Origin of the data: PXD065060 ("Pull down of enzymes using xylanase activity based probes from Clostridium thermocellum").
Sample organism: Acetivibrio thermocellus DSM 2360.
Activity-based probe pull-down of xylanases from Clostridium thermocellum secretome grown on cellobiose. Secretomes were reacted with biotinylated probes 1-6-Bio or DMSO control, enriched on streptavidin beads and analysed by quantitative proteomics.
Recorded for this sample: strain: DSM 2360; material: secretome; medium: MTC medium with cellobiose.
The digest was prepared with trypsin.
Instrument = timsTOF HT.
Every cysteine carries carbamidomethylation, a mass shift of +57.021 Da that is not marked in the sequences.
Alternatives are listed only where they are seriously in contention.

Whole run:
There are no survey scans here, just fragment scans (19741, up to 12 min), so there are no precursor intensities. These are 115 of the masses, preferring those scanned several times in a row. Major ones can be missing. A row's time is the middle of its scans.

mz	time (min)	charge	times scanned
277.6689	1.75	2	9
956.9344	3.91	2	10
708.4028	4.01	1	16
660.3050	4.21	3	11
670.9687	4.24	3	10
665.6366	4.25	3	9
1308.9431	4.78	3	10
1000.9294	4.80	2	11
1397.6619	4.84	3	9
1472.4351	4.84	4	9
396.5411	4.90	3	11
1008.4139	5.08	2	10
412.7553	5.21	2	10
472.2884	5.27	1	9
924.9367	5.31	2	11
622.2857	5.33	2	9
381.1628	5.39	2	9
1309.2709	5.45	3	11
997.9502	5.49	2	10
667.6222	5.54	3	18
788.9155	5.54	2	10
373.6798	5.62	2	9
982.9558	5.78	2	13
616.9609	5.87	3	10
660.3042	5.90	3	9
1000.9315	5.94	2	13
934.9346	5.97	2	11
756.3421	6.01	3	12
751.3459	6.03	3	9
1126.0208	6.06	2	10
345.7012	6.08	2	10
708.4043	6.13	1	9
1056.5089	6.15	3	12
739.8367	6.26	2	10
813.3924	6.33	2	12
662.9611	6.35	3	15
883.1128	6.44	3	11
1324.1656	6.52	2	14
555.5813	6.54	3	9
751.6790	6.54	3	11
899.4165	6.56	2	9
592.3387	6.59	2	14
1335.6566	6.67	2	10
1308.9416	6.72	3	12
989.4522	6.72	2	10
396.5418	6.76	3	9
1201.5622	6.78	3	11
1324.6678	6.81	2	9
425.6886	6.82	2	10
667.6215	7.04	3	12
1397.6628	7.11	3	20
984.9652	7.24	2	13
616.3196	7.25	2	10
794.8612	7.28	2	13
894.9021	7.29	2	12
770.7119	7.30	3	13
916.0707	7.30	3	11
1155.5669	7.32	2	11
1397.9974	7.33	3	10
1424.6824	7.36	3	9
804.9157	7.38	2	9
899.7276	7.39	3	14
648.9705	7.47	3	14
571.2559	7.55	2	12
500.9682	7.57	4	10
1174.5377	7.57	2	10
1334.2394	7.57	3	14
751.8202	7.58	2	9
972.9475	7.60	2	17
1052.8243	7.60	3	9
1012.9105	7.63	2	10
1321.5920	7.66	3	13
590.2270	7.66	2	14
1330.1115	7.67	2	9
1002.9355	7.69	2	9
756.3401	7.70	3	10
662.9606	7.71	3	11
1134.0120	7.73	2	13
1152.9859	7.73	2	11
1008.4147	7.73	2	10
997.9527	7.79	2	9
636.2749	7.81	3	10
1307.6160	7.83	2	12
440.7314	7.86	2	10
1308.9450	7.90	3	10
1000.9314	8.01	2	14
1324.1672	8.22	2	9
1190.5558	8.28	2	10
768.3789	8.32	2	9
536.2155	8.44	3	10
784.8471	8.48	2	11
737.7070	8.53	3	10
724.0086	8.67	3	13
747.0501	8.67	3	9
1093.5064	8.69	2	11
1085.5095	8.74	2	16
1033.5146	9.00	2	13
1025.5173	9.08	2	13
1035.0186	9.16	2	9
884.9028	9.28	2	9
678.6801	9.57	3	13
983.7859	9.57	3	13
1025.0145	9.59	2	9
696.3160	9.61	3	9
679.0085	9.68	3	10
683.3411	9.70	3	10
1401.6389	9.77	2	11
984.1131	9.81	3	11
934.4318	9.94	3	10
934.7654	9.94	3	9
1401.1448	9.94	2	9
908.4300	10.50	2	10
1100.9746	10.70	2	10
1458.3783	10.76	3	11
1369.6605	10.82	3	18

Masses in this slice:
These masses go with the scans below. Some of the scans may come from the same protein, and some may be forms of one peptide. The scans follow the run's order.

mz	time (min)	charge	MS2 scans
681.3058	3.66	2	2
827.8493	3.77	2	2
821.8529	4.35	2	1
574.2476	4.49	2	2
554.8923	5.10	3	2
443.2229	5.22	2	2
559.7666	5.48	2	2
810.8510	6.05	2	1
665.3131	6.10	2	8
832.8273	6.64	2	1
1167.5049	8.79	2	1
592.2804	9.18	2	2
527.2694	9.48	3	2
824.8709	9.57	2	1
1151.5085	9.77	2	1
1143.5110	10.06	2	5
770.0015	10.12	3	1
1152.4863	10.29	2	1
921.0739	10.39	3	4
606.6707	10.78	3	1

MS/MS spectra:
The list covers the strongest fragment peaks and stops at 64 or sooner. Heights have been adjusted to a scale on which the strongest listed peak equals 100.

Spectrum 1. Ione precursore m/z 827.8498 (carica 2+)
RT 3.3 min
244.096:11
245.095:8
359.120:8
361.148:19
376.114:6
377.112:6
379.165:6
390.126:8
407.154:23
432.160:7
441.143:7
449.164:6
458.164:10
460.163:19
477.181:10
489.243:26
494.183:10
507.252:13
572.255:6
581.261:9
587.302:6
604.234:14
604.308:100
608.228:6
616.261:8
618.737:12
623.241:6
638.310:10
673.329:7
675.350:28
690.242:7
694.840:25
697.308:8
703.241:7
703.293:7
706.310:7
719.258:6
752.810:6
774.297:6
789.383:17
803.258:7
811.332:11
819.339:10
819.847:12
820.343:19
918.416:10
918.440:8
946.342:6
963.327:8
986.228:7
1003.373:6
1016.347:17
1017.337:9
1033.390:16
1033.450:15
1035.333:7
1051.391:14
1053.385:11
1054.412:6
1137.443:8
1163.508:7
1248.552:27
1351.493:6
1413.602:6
Fragment assignments:
  507.252 y4
  604.308 y5 +P
  675.350 y6 +A
  789.383 y7 +N
  918.440 y8 +E
  1033.450 y9 +D
  581.261 y10++ +Q
  1248.552 y11 +S
  706.310 y12++ +Y
  244.096 b2 +EN
  407.154 b3 +Y
  494.183 b4 +S
  1051.391 b9
  489.243 y4-H2O
  572.255 y10-H2O++
  616.261 y11-NH3++
  697.308 y12-H2O++
  390.126 b3-NH3
  604.234 b5-H2O
  719.258 b6-H2O
  963.327 b8-NH3
  1033.390 b9-H2O
  379.165 a3
  819.339 parent-NH3++
  359.120 DEN internal
  361.148 W(+15.99)AS internal
  819.847 parent-NH3++ M+1
  820.343 parent-NH3++ M+2
Interpretation: ENYSQDENAPW(+15.99)ASK [70%]; other [30%]
Protein: Beta-xylanase (Cthe_1838, A3DGI0), if the peptide is right

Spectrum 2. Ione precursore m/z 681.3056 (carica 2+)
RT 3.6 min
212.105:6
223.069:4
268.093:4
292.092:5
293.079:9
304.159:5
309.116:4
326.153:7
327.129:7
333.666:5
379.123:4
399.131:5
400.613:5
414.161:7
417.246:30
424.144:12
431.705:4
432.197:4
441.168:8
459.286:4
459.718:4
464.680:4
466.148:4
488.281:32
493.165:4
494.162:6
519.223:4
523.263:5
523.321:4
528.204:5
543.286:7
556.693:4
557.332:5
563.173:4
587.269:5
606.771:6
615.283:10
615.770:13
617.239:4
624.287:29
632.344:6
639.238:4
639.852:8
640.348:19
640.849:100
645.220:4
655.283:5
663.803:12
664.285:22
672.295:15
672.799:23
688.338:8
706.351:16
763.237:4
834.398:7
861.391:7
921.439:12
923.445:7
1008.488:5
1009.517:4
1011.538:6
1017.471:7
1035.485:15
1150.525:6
Fragment assignments:
  304.159 y2 +ER
  417.246 y3 +L
  488.281 y4 +A
  706.351 y5 +W(+31.99)
  834.398 y6 +Q
  921.439 y7 +S
  1035.485 y8 +N
  1150.525 y9 +D
  624.287 y10++ +P
  212.105 b2 +NP
  327.129 b3 +D
  441.168 b4 +N
  528.204 b5 +S
  688.338 y5-H2O
  1017.471 y8-H2O
  615.283 y10-H2O++
  615.770 y10-NH3++
  309.116 b3-H2O
  424.144 b4-NH3
  639.238 b6-NH3
  672.295 parent-H2O++
  672.799 parent-NH3++
  414.161 PDNS internal
Interpretation: NPDNSQW(+31.99)ALER [90%]
Protein: Beta-xylanase (Cthe_1838, A3DGI0)

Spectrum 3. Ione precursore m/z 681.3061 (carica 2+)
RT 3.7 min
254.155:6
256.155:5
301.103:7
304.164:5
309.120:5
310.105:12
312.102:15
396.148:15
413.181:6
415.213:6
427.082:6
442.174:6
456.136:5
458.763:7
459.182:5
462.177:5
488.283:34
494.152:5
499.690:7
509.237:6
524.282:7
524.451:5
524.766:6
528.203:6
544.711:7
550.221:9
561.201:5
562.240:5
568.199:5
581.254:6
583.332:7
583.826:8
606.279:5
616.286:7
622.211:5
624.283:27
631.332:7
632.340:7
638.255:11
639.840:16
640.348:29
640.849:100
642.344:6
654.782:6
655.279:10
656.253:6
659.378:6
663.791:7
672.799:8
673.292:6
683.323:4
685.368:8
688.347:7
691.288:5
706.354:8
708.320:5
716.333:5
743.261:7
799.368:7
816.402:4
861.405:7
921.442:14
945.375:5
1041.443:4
Same precursor as scan 2 and at about the same time. Shared peaks include scan 2's b5, y2, y4, y5, y7 and y10++.
Fragment assignments:
  304.164 y2 +ER
  488.283 y4 +AL
  706.354 y5 +W(+31.99)
  921.442 y7 +SQ
  624.283 y10++ +PDN
  528.203 b5
  656.253 b6 +Q
  945.375 b8 +W(+31.99)A
  688.347 y5-H2O
  816.402 y6-H2O
  509.237 y8-H2O++
  309.120 b3-H2O
  310.105 b3-NH3
  638.255 b6-H2O
  1041.443 b9-NH3
  672.799 parent-NH3++
Interpretation: NPDNSQW(+31.99)ALER [90%]
Protein: Beta-xylanase (Cthe_1838, A3DGI0)

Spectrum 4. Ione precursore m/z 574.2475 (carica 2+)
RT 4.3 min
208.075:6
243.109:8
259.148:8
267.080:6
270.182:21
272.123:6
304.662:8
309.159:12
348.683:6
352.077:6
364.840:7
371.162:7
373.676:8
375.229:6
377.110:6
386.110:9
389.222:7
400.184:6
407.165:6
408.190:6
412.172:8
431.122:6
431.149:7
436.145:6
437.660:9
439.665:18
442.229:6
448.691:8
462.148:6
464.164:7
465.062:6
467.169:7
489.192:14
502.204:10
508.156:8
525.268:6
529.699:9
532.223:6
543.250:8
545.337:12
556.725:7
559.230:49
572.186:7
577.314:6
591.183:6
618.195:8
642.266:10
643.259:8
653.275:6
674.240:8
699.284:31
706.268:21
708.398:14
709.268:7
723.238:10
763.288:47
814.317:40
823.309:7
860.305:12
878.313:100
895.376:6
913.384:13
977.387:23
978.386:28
Fragment assignments:
  243.109 y2 +SH
  371.162 y3 +Q
  502.204 y4 +M
  559.230 y5 +G
  706.268 y6 +M(+15.99)
  763.288 y7 +G
  878.313 y8 +D
  439.665 y8++
  977.387 y9 +V
  489.192 y9++
  270.182 b3 +GLV
  442.229 b5 +DG
  642.266 y6-CH4SO
  699.284 y7-CH4SO
  814.317 y8-CH4SO
  860.305 y8-H2O
  431.149 y8-NH3++
  913.384 y9-CH4SO
  525.268 b6-CH4SO
  272.123 VDG internal
  377.110 DGM(+15.99)G internal
  464.164 M(+15.99)GMQ internal
  978.386 y9 M+1
Interpretation: GLVDGM(+15.99)GMQSH [98%]
Protein: Beta-xylanase (Cthe_1838, A3DGI0)

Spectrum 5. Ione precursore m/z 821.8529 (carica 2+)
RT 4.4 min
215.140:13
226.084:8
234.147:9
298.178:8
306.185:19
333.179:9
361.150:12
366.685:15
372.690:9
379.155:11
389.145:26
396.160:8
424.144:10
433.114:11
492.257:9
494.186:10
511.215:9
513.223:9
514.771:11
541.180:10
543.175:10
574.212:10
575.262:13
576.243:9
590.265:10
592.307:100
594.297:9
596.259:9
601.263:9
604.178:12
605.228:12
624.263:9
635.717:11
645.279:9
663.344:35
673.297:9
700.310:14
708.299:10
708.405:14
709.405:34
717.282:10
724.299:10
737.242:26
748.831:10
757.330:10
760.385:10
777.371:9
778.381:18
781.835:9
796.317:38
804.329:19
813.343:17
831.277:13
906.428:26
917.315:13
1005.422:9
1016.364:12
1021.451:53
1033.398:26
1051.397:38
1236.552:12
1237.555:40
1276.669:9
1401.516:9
Fragment assignments:
  234.147 y2 +SK
  592.307 y5 +PW(+3.99)A
  663.344 y6 +A
  906.428 y8 +EN
  1021.451 y9 +D
  575.262 y10++ +Q
  1236.552 y11 +S
  700.310 y12++ +Y
  757.330 y13++ +N
  494.186 b4
  1051.397 b9
  226.084 b2-H2O
  389.145 b3-H2O
  379.155 a3
  813.343 parent-NH3++
Interpretation: ENYSQDENAPW(+3.99)ASK [85%]; other [15%]
Protein: Beta-xylanase (Cthe_1838, A3DGI0)

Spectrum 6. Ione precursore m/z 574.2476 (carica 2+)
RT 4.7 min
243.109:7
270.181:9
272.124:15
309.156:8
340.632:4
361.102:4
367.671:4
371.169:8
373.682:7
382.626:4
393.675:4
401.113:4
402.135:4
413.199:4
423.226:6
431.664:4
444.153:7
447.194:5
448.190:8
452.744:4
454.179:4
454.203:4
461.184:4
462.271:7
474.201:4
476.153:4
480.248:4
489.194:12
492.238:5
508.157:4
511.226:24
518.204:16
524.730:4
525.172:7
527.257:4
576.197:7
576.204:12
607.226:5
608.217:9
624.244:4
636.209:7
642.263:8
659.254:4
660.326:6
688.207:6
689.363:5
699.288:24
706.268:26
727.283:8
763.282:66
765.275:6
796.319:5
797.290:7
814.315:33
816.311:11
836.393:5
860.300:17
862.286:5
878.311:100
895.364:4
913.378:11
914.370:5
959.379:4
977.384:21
Same precursor as scan 4 and at about the same time. A modification may sit on another residue here, which would move the fragments between the two sites. Recurring here: that scan's b3, y2, y3, y6, y7, y8, y9 and y9++.
Fragment assignments:
  243.109 y2 +SH
  371.169 y3 +Q
  518.204 y4 +M(+15.99)
  706.268 y6 +MG
  763.282 y7 +G
  878.311 y8 +D
  977.384 y9 +V
  489.194 y9++
  270.181 b3 +GLV
  454.203 y4-CH4SO
  511.226 y5-CH4SO
  642.263 y6-CH4SO
  699.288 y7-CH4SO
  814.315 y8-CH4SO
  860.300 y8-H2O
  959.379 y9-H2O
  272.124 VDG internal
Interpretation: GLVDGMGM(+15.99)QSH [95%]
Protein: Beta-xylanase (Cthe_1838, A3DGI0)

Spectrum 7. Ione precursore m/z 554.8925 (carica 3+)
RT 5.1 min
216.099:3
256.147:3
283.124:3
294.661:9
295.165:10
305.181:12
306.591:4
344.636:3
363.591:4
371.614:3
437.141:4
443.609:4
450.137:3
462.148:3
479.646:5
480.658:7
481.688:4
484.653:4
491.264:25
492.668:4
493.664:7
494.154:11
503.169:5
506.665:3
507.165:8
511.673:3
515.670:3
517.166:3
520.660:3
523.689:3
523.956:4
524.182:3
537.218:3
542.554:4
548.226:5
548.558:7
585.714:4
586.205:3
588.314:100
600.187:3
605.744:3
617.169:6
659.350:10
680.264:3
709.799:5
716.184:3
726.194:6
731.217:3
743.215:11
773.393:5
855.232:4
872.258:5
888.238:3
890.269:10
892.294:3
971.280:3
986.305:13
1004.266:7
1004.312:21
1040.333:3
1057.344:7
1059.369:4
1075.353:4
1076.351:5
Fragment assignments:
  305.181 y3 +ASK
  491.264 y4 +W
  588.314 y5 +P
  294.661 y5++
  659.350 y6 +A
  773.393 y7 +N
  890.269 b7
  1004.312 b8 +N
  1075.353 b9 +A
  743.215 b6-H2O
  872.258 b7-H2O
  986.305 b8-H2O
  1057.344 b9-H2O
  216.099 SQ internal
  1076.351 b9 M+1
Interpretation: ENYSQDENAPWASK, carrying an aluminium ion in place of three protons (+23.958 Da) at an undetermined site [40%]; other [60%]
Protein: Beta-xylanase (Cthe_1838, A3DGI0), if the peptide is right

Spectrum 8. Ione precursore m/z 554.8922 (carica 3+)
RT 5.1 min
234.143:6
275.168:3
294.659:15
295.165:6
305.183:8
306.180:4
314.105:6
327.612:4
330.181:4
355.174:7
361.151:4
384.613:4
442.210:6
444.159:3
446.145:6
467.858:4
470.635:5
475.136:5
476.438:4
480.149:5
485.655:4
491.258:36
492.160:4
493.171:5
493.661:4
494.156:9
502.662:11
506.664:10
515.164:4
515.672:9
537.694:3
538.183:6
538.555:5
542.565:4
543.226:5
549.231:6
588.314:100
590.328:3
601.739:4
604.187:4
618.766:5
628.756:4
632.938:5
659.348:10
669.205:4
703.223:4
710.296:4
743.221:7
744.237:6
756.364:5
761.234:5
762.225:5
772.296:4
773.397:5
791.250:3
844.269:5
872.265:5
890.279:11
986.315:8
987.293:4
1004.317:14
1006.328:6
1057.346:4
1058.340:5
Fragment assignments:
  234.143 y2 +SK
  305.183 y3 +A
  491.258 y4 +W
  588.314 y5 +P
  294.659 y5++
  659.348 y6 +A
  330.181 y6++
  773.397 y7 +N
  628.756 y11++
  710.296 y12++ +Y
  761.234 b6
  890.279 b7 +E
  1004.317 b8 +N
  756.364 y7-NH3
  743.221 b6-H2O
  872.265 b7-H2O
  986.315 b8-H2O
  987.293 b8-NH3
  1057.346 b9-H2O
  1058.340 b9-NH3
  355.174 APW internal
  442.210 PWAS internal
Interpretation: ENYSQDENAPWASK + an aluminium ion in place of three protons (+23.958 Da) (site open) [90%]
Protein: Beta-xylanase (Cthe_1838, A3DGI0)

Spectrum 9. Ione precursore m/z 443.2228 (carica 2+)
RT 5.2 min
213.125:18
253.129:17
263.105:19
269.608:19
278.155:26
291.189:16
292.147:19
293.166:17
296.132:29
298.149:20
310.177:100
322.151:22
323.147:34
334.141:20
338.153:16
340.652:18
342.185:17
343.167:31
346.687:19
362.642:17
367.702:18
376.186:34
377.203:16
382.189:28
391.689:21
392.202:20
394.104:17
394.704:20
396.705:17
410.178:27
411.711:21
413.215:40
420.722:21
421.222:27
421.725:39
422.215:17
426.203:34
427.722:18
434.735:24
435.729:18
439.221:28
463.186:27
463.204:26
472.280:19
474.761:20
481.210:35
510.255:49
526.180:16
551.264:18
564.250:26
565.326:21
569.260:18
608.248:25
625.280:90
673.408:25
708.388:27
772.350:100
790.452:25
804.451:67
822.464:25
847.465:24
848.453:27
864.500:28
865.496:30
Fragment assignments:
  310.177 y2 +YK
  439.221 y3 +E
  510.255 y4 +A
  625.280 y5 +D
  772.350 y6 +F
  376.186 b3 +LFD
  608.248 y5-NH3
  334.141 FDA internal
Interpretation: LFDAEYK [99%]
Protein: Beta-xylanase (Cthe_1838, A3DGI0)

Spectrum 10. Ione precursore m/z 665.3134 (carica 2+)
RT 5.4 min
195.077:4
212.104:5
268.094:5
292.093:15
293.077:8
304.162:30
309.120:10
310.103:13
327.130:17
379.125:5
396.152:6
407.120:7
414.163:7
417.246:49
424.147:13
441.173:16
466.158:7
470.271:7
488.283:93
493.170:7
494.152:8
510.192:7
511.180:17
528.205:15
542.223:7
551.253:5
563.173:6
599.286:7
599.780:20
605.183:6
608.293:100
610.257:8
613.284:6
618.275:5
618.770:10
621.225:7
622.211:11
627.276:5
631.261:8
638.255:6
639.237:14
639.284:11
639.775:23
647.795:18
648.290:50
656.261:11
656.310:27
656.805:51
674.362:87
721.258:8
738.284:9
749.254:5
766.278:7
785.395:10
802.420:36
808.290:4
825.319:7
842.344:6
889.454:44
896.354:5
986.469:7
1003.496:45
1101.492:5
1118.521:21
Against scan 2, the neutral mass is about 31.98 Da lighter. Recurring here: scan 2's b2, b3, b4, b5, y2, y3 and y4. Shifted by that mass: that scan's y5 to 674.362, y6 to 802.420, y7 to 889.454, y8 to 1003.496, y9 to 1118.521.
Fragment assignments:
  304.162 y2 +ER
  417.246 y3 +L
  488.283 y4 +A
  674.362 y5 +W
  802.420 y6 +Q
  889.454 y7 +S
  1003.496 y8 +N
  1118.521 y9 +D
  608.293 y10++ +P
  212.104 b2 +NP
  327.130 b3 +D
  441.173 b4 +N
  528.205 b5 +S
  656.261 b6 +Q
  842.344 b7 +W
  470.271 y4-H2O
  785.395 y6-NH3
  986.469 y8-NH3
  1101.492 y9-NH3
  551.253 y9-NH3++
  599.286 y10-H2O++
  599.780 y10-NH3++
  195.077 b2-NH3
  309.120 b3-H2O
  310.103 b3-NH3
  424.147 b4-NH3
  510.192 b5-H2O
  511.180 b5-NH3
  638.255 b6-H2O
  639.237 b6-NH3
  825.319 b7-NH3
  896.354 b8-NH3
  656.310 parent-H2O++
  656.805 parent-NH3++
  414.163 PDNS internal
  542.223 PDNSQ internal
Interpretation: NPDNSQWALER [99%]
Protein: Beta-xylanase (Cthe_1838, A3DGI0)

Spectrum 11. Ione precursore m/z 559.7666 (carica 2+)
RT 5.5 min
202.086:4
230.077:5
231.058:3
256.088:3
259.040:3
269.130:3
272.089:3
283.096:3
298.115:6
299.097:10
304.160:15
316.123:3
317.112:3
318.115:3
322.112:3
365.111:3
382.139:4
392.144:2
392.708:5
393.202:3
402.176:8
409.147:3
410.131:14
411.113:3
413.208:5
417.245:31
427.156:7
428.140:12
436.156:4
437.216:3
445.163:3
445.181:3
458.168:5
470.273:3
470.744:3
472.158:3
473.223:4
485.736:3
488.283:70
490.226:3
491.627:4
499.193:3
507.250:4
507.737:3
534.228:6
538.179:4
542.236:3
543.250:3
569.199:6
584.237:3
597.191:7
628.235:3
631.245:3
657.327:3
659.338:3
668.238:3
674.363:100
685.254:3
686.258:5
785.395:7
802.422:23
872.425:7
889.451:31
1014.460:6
Against scan 10, this peptide measures about 211.09 Da lighter. Recurring here: that scan's y2, y3, y4, y5, y6 and y7. Moved by the same mass: that scan's b4 to 230.077 (b2 here), b5 to 317.112 (b3 here), b6 to 445.163 (b4 here), b7 to 631.245 (b5 here).
Fragment assignments:
  304.160 y2 +ER
  417.245 y3 +L
  488.283 y4 +A
  674.363 y5 +W
  802.422 y6 +Q
  889.451 y7 +S
  230.077 b2 +DN
  317.112 b3 +S
  445.163 b4 +Q
  631.245 b5 +W
  470.273 y4-H2O
  657.327 y5-NH3
  785.395 y6-NH3
  392.708 y6-H2O++
  393.202 y6-NH3++
  872.425 y7-NH3
  299.097 b3-H2O
  427.156 b4-H2O
  428.140 b4-NH3
  685.254 b6-NH3
  202.086 a2
  402.176 SQW internal
Interpretation: DNSQWALER [99%]
Protein: Beta-xylanase (Cthe_1838, A3DGI0)

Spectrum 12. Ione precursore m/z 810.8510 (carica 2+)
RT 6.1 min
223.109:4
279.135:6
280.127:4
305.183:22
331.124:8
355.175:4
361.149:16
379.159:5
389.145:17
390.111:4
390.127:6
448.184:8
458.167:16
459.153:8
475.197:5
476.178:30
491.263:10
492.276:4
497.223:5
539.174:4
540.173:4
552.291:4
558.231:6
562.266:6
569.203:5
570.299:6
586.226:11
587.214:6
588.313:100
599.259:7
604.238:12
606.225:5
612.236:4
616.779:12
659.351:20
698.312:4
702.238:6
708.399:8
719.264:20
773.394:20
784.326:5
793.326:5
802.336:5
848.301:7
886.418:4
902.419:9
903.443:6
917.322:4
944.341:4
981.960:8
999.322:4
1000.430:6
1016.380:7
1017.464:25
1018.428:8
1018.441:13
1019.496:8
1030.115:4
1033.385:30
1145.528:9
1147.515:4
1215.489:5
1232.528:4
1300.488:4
Against scan 8, the neutral mass is about 41.97 Da lighter. Shared peaks include that scan's y3, y4, y5, y6 and y7. Moved by the same mass: that scan's b6 to 719.264, b7 to 848.301.
Fragment assignments:
  305.183 y3 +ASK
  491.263 y4 +W
  588.313 y5 +P
  659.351 y6 +A
  773.394 y7 +N
  1017.464 y9 +DE
  1145.528 y10 +Q
  616.779 y11++ +S
  698.312 y12++ +Y
  389.145 b3 +(-18.01)-ENY
  476.178 b4 +S
  604.238 b5 +Q
  719.264 b6 +D
  848.301 b7 +E
  1033.385 b9 +NA
  570.299 y5-H2O
  1000.430 y9-NH3
  458.167 b4-H2O
  459.153 b4-NH3
  586.226 b5-H2O
  587.214 b5-NH3
  702.238 b6-NH3
  944.341 b8-H2O
  361.149 a3
  448.184 a4
  802.336 parent-NH3++
  331.124 SQD internal
  355.175 APW internal
  379.159 YSQ internal
Interpretation: (-18.01)-ENYSQDENAPWASK [75%]; other [25%]
Protein: Beta-xylanase (Cthe_1838, A3DGI0), if the peptide is right

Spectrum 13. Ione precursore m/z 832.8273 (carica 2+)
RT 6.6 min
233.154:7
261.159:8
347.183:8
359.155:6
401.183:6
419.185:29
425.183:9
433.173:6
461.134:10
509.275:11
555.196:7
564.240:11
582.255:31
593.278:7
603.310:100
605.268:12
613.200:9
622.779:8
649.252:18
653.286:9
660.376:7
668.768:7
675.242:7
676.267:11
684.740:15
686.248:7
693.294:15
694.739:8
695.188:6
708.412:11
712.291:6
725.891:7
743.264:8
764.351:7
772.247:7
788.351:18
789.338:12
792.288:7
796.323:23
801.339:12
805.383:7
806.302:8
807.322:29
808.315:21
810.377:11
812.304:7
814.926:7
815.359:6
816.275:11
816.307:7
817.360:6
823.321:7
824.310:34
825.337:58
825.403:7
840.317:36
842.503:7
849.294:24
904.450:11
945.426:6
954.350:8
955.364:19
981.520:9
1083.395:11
Fragment assignments:
  419.185 y3 +EDR
  582.255 y4 +Y
  825.337 y6 +NE
  261.159 b2 +LF
  840.317 b6
  954.350 b7 +N
  1083.395 b8 +E
  401.183 y3-H2O
  564.240 y4-H2O
  693.294 y5-H2O
  807.322 y6-H2O
  808.315 y6-NH3
  555.196 y8-H2O++
  824.310 parent-NH3++
  425.183 FYN internal
Interpretation: LFYNDYNEYEDR, carrying an aluminium ion in place of three protons (+23.958 Da) at an undetermined site [40%]; other [60%]
Protein: Beta-xylanase (Cthe_1838, A3DGI0), if the peptide is right

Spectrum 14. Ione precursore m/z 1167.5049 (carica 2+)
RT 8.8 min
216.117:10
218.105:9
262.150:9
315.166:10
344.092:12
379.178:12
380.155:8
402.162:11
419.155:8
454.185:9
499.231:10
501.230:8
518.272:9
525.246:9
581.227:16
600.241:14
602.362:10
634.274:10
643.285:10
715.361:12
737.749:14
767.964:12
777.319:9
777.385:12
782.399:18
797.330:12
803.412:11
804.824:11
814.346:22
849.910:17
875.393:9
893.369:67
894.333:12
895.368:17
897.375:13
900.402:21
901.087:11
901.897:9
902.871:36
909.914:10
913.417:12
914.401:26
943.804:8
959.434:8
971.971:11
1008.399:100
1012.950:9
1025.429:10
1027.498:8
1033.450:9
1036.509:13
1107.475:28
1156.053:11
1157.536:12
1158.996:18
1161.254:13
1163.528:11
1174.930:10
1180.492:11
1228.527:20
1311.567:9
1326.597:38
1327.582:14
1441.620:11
Fragment assignments:
  379.178 y3 +GM(+15.99)R
  581.227 y5 +SD
  893.369 y8 +PNT
  1008.399 y9 +D
  1107.475 y10 +V
  600.241 b4
  814.346 b6 +DV
  913.417 b7 +V
  1326.597 b11
  1441.620 b12 +D
  1158.996 parent-NH3++
Interpretation: FYAW(+31.99)DVVNEAVDPNTSDGM(+15.99)R [35%]; other [65%]
Protein: Beta-xylanase (Cthe_1838, A3DGI0), if the peptide is right

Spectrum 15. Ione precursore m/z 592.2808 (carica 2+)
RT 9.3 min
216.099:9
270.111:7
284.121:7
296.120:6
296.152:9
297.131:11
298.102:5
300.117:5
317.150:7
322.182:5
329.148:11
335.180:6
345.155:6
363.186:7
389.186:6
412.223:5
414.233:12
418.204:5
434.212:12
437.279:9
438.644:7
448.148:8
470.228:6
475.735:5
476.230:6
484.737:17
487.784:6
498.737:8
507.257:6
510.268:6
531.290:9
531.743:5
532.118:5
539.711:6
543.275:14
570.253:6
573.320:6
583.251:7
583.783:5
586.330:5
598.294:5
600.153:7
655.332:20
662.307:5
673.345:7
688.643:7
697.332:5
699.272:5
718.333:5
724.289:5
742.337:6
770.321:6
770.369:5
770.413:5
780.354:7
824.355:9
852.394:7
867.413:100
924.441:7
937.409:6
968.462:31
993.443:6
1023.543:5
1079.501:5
Fragment assignments:
  322.182 y2 +FR
  655.332 y4 +WF
  770.369 y5 +D
  867.413 y6 +P
  434.212 y6++
  968.462 y7 +T
  484.737 y7++
  216.099 b2 +SQ
  317.150 b3 +T
  475.735 y7-H2O++
  476.230 y7-NH3++
  1079.501 y8-NH3
  300.117 b3-NH3
Interpretation: SQTPDWFFR [98%]
Protein: Beta-xylanase (Cthe_1838, A3DGI0)

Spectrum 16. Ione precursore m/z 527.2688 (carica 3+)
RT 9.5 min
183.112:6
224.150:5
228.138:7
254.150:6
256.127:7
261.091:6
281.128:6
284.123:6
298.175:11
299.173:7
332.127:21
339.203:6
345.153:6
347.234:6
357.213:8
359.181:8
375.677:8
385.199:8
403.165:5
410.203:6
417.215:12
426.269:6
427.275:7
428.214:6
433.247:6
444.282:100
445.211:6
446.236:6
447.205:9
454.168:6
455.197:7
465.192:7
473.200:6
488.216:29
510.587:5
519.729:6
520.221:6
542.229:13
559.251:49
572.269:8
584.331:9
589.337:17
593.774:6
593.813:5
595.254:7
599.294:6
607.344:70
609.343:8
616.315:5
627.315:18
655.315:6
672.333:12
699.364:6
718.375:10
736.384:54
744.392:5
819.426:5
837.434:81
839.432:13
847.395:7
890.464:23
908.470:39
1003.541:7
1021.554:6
Fragment assignments:
  444.282 y4
  607.344 y5 +Y
  736.384 y6 +E
  837.434 y7 +T
  908.470 y8 +A
  1021.554 y9 +L
  488.216 b4
  559.251 b5 +A
  672.333 b6 +L
  426.269 y4-H2O
  589.337 y5-H2O
  718.375 y6-H2O
  819.426 y7-H2O
  890.464 y8-H2O
  1003.541 y9-H2O
  542.229 b5-NH3
  655.315 b6-NH3
  261.091 ME internal
  298.175 PTV internal
  332.127 MEA internal
  357.213 ALAT internal
  445.211 LMEA internal
Interpretation: NLMEALATEYPTVK [90%]
Protein: Beta-xylanase (Cthe_1838, A3DGI0)

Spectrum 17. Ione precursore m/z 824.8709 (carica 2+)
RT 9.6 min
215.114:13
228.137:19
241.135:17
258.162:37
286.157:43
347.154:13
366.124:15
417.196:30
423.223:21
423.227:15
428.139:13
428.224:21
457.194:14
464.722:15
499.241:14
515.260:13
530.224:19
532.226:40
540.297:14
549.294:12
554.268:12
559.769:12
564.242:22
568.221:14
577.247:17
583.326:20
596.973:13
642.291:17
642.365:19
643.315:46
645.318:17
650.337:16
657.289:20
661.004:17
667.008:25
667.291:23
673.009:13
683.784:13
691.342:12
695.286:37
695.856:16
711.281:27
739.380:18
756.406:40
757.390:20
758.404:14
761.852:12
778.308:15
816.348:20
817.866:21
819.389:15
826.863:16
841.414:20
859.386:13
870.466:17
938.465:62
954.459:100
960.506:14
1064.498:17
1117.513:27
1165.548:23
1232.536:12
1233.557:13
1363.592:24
Fragment assignments:
  423.223 y3 +FEK
  657.289 y5 +SM(+15.99)
  954.459 y8 +PSI
  1117.513 y9 +Y
  1232.536 y10 +D
  1363.592 y11 +M
  286.157 b2 +WV
  417.196 b3 +M
  532.226 b4 +D
  695.286 b5 +Y
  258.162 a2
  667.291 a5
  816.348 parent-NH3++
Interpretation: WVMDYPSISM(+15.99)FEK [85%]; WVMDYP(+15.99)SISMFEK [15%]
Localization is not certain.
Protein: Beta-xylanase (Cthe_1838, A3DGI0)

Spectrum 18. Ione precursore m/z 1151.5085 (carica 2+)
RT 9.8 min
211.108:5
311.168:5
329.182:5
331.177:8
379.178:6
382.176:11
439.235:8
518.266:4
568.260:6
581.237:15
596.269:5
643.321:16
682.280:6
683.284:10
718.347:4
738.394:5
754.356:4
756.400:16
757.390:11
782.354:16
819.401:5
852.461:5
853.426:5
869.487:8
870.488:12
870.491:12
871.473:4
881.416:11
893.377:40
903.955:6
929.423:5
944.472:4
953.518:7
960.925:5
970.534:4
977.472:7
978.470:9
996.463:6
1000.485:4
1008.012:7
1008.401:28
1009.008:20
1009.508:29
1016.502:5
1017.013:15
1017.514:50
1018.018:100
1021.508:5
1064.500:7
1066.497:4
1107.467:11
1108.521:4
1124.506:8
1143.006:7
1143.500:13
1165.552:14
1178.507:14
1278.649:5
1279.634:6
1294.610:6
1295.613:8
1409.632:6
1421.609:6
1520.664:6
Fragment assignments:
  379.178 y3 +GM(+15.99)R
  581.237 y5 +SD
  682.280 y6 +T
  893.377 y8 +PN
  1008.401 y9 +D
  1107.467 y10 +V
  1178.507 y11 +A
  1421.609 y13 +NE
  1520.664 y14 +V
  960.925 y17++ +WDV
  382.176 b3 +FYA
  568.260 b4 +W
  683.284 b5 +D
  782.354 b6 +V
  881.416 b7 +V
  1124.506 b9 +NE
  1294.610 b11 +AV
  1409.632 b12 +D
  754.356 a6
  853.426 a7
  1143.006 parent-NH3++
  1143.500 parent-NH3++ M+1
  1295.613 b11 M+1
Interpretation: FYAWDVVNEAVDPNTSDGM(+15.99)R [99%]
Protein: Beta-xylanase (Cthe_1838, A3DGI0)

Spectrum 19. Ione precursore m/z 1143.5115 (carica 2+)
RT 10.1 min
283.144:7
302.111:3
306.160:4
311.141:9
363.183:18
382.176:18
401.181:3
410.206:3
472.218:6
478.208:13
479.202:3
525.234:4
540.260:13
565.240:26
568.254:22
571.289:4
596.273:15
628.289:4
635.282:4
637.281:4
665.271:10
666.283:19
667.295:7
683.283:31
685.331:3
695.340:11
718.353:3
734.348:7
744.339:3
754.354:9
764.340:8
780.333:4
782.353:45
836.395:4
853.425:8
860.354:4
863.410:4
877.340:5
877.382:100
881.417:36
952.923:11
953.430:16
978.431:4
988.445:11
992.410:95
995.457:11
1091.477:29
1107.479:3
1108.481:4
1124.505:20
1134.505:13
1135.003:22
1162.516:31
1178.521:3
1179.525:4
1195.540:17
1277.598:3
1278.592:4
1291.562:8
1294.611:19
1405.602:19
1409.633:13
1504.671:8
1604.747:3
Against scan 18, this peptide measures about 15.99 Da lighter. Shared peaks include that scan's b3, b4, b5, b6, b7, b9, b11 and b12. Shifted by that mass: that scan's y3 to 363.183, y5 to 565.240, y6 to 666.283, y8 to 877.382, y9 to 992.410.
Fragment assignments:
  306.160 y2 +MR
  363.183 y3 +G
  478.208 y4 +D
  565.240 y5 +S
  666.283 y6 +T
  780.333 y7 +N
  877.382 y8 +P
  992.410 y9 +D
  1091.477 y10 +V
  1162.516 y11 +A
  1291.562 y12 +E
  1405.602 y13 +N
  1504.671 y14 +V
  952.923 y17++ +WDV
  988.445 y18++ +A
  311.141 b2 +FY
  382.176 b3 +A
  568.254 b4 +W
  683.283 b5 +D
  782.353 b6 +V
  881.417 b7 +V
  995.457 b8 +N
  1124.505 b9 +E
  1195.540 b10 +A
  1294.611 b11 +V
  1409.633 b12 +D
  860.354 y8-NH3
  637.281 y12-H2O++
  665.271 b5-H2O
  764.340 b6-H2O
  863.410 b7-H2O
  978.431 b8-NH3
  1107.479 b9-NH3
  1178.521 b10-NH3
  283.144 a2
  540.260 a4
  754.354 a6
  853.425 a7
  1134.505 parent-H2O++
  1135.003 parent-NH3++
  302.111 WD internal
  401.181 WDV internal
  472.218 AWDV internal
  953.430 y17++ M+1
  1108.481 b9-NH3 M+1
  1179.525 b10-NH3 M+1
Interpretation: FYAWDVVNEAVDPNTSDGMR [99%]
Protein: Beta-xylanase (Cthe_1838, A3DGI0)

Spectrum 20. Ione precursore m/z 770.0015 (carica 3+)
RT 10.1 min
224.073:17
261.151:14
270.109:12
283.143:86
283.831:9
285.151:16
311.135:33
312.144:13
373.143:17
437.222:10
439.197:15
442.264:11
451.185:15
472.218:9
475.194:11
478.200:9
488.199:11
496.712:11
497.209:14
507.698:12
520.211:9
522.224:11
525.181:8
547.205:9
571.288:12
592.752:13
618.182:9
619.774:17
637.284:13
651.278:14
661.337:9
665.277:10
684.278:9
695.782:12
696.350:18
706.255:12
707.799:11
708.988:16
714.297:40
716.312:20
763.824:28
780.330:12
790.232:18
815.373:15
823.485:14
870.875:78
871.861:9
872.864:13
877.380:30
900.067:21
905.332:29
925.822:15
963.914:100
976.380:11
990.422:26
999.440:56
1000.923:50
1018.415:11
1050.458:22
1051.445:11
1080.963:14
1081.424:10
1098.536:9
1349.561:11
Compared with scan 19, this peptide measures about 21.97 Da heavier. Shared peaks include that scan's b2, y4, y7 and y8. Moved by the same mass, divided by the ion's charge: that scan's y17++ to 963.914, y18++ to 999.440.
Fragment assignments:
  478.200 y4
  780.330 y7 +NTS
  877.380 y8 +P
  439.197 y8++
  507.698 y9++ +D(+21.98)
  592.752 y11++ +AV
  714.297 y13++ +NE
  763.824 y14++ +V
  870.875 y16++ +DV
  963.914 y17++ +W
  999.440 y18++ +A
  1080.963 y19++ +Y
  311.135 b2 +FY
  990.422 y18-H2O++
  665.277 b5-H2O
  283.143 a2
  472.218 AWDV internal
Interpretation: FYAWDVVNEAVDPNTSDGMR + a sodium ion in place of a proton (+21.982 Da) (site open) [90%]
Protein: Beta-xylanase (Cthe_1838, A3DGI0)

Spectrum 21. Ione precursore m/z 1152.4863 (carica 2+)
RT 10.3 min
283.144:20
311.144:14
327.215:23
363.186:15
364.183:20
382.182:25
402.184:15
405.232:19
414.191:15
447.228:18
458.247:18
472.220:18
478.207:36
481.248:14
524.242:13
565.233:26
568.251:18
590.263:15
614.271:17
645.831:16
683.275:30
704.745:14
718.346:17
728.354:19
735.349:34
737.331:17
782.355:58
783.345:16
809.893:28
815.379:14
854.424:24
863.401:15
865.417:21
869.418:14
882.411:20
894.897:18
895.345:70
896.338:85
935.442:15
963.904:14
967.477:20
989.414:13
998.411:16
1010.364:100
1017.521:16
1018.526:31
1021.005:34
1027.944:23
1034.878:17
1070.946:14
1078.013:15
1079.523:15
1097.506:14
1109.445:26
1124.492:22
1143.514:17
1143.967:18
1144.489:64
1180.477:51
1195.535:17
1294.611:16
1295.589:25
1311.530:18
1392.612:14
Fragment assignments: none made
Interpretation: not identified

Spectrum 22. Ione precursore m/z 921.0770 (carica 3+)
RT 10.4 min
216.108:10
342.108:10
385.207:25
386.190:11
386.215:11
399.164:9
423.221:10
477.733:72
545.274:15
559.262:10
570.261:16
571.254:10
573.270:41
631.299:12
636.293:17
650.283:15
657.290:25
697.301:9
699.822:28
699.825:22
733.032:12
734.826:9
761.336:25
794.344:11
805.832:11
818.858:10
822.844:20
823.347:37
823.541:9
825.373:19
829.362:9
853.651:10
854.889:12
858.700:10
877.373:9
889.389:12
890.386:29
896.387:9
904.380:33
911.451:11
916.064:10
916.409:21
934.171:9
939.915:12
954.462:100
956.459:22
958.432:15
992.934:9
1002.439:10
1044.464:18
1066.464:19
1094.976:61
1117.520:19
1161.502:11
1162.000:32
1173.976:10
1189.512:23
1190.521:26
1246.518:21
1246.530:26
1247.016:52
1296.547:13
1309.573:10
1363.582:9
Relative to scan 17, the neutral mass is about 1112.48 Da heavier. Recurring here: that scan's y3, y5, y8, y9 and y11.
Fragment assignments:
  423.221 y3 +FEK
  570.261 y4 +M(+15.99)
  657.290 y5 +S
  954.462 y8 +PSI
  477.733 y8++
  1117.520 y9 +Y
  559.262 y9++
  1363.582 y11 +MD
  1066.464 y17++
  1094.976 y18++ +G
  1246.518 y21++ +DGM
  385.207 b4
  573.270 b6 +GM
  761.336 b8 +GM
  889.389 b9 +Q
  650.283 b12++ +SHW
  699.822 b13++ +V
  822.844 b15++ +MD
  904.380 b16++ +Y
  545.274 a6
  823.347 b15++ M+1
  1247.016 y21++ M+1
Interpretation: GLVDGMGMQSHWVMDYPSISM(+15.99)FEK [99%]
Protein: Beta-xylanase (Cthe_1838, A3DGI0)

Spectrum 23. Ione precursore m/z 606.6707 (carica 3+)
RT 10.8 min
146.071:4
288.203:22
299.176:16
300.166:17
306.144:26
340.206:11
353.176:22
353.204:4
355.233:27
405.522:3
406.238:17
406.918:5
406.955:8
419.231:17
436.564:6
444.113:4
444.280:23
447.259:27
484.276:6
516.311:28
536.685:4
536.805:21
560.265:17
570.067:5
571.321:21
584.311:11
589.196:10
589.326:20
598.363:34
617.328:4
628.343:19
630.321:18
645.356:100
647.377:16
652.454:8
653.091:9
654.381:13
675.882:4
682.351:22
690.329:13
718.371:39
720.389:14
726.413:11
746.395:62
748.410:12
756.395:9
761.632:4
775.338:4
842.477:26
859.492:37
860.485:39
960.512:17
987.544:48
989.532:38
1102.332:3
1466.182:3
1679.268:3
Fragment assignments:
  288.203 y2 +IR
  516.311 y4 +LD
  645.356 y5 +E
  746.395 y6 +T
  859.492 y7 +L
  987.544 y8 +Q
  306.144 b3 +YAA
  419.231 b4 +L
  589.326 b6 +GL
  718.371 b7 +E
  628.343 y5-NH3
  842.477 y7-NH3
  748.410 y13-NH3++
  571.321 b6-H2O
  355.233 IQL internal
  484.276 LEIQ internal
Interpretation: YAALGLEIQLTELDIR [99%]
Protein: Beta-xylanase (Cthe_1838, A3DGI0)

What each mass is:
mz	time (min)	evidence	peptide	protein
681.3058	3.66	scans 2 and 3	NPDNSQW(+31.99)ALER	Beta-xylanase (A3DGI0)
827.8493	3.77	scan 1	ENYSQDENAPW(+15.99)ASK (uncertain)	Beta-xylanase (A3DGI0), if the peptide is right
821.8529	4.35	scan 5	ENYSQDENAPW(+3.99)ASK	Beta-xylanase (A3DGI0)
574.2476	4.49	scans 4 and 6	GLVDGM(+15.99)GMQSH	Beta-xylanase (A3DGI0)
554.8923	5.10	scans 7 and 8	ENYSQDENAPWASK, carrying an aluminium ion in place of three protons (+23.958 Da) at an undetermined site	Beta-xylanase (A3DGI0)
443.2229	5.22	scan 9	LFDAEYK	Beta-xylanase (A3DGI0)
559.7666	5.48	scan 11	DNSQWALER	Beta-xylanase (A3DGI0)
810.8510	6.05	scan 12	(-18.01)-ENYSQDENAPWASK (uncertain)	Beta-xylanase (A3DGI0), if the peptide is right
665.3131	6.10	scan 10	NPDNSQWALER	Beta-xylanase (A3DGI0)
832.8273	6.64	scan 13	LFYNDYNEYEDR, carrying an aluminium ion in place of three protons (+23.958 Da) at an undetermined site (only a guess)	Beta-xylanase (A3DGI0), if the peptide is right
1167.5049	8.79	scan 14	FYAW(+31.99)DVVNEAVDPNTSDGM(+15.99)R (only a guess)	Beta-xylanase (A3DGI0), if the peptide is right
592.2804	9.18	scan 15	SQTPDWFFR	Beta-xylanase (A3DGI0)
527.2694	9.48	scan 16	NLMEALATEYPTVK	Beta-xylanase (A3DGI0)
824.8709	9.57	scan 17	WVMDYPSISM(+15.99)FEK (site uncertain)	Beta-xylanase (A3DGI0)
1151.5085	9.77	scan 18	FYAWDVVNEAVDPNTSDGM(+15.99)R	Beta-xylanase (A3DGI0)
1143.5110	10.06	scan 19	FYAWDVVNEAVDPNTSDGMR	Beta-xylanase (A3DGI0)
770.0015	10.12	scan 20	FYAWDVVNEAVDPNTSDGMR with a sodium ion in place of a proton (+21.982 Da) (unlocalised)	Beta-xylanase (A3DGI0)
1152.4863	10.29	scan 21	unassigned	-
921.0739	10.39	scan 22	GLVDGMGMQSHWVMDYPSISM(+15.99)FEK	Beta-xylanase (A3DGI0)
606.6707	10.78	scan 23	YAALGLEIQLTELDIR	Beta-xylanase (A3DGI0)

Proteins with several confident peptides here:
- Scans 2, 3, 4, 5, 6, 8, 9, 10, 11, 15, 16, 17, 18, 19, 20, 22 and 23: 11 peptides of Beta-xylanase (Cthe_1838, A3DGI0). These scans cover residues 295-317, 330-363, 430-453, 458-484 and 527-533 of its 619 residues. Scans 1, 7, 12, 13 and 14 may belong here too.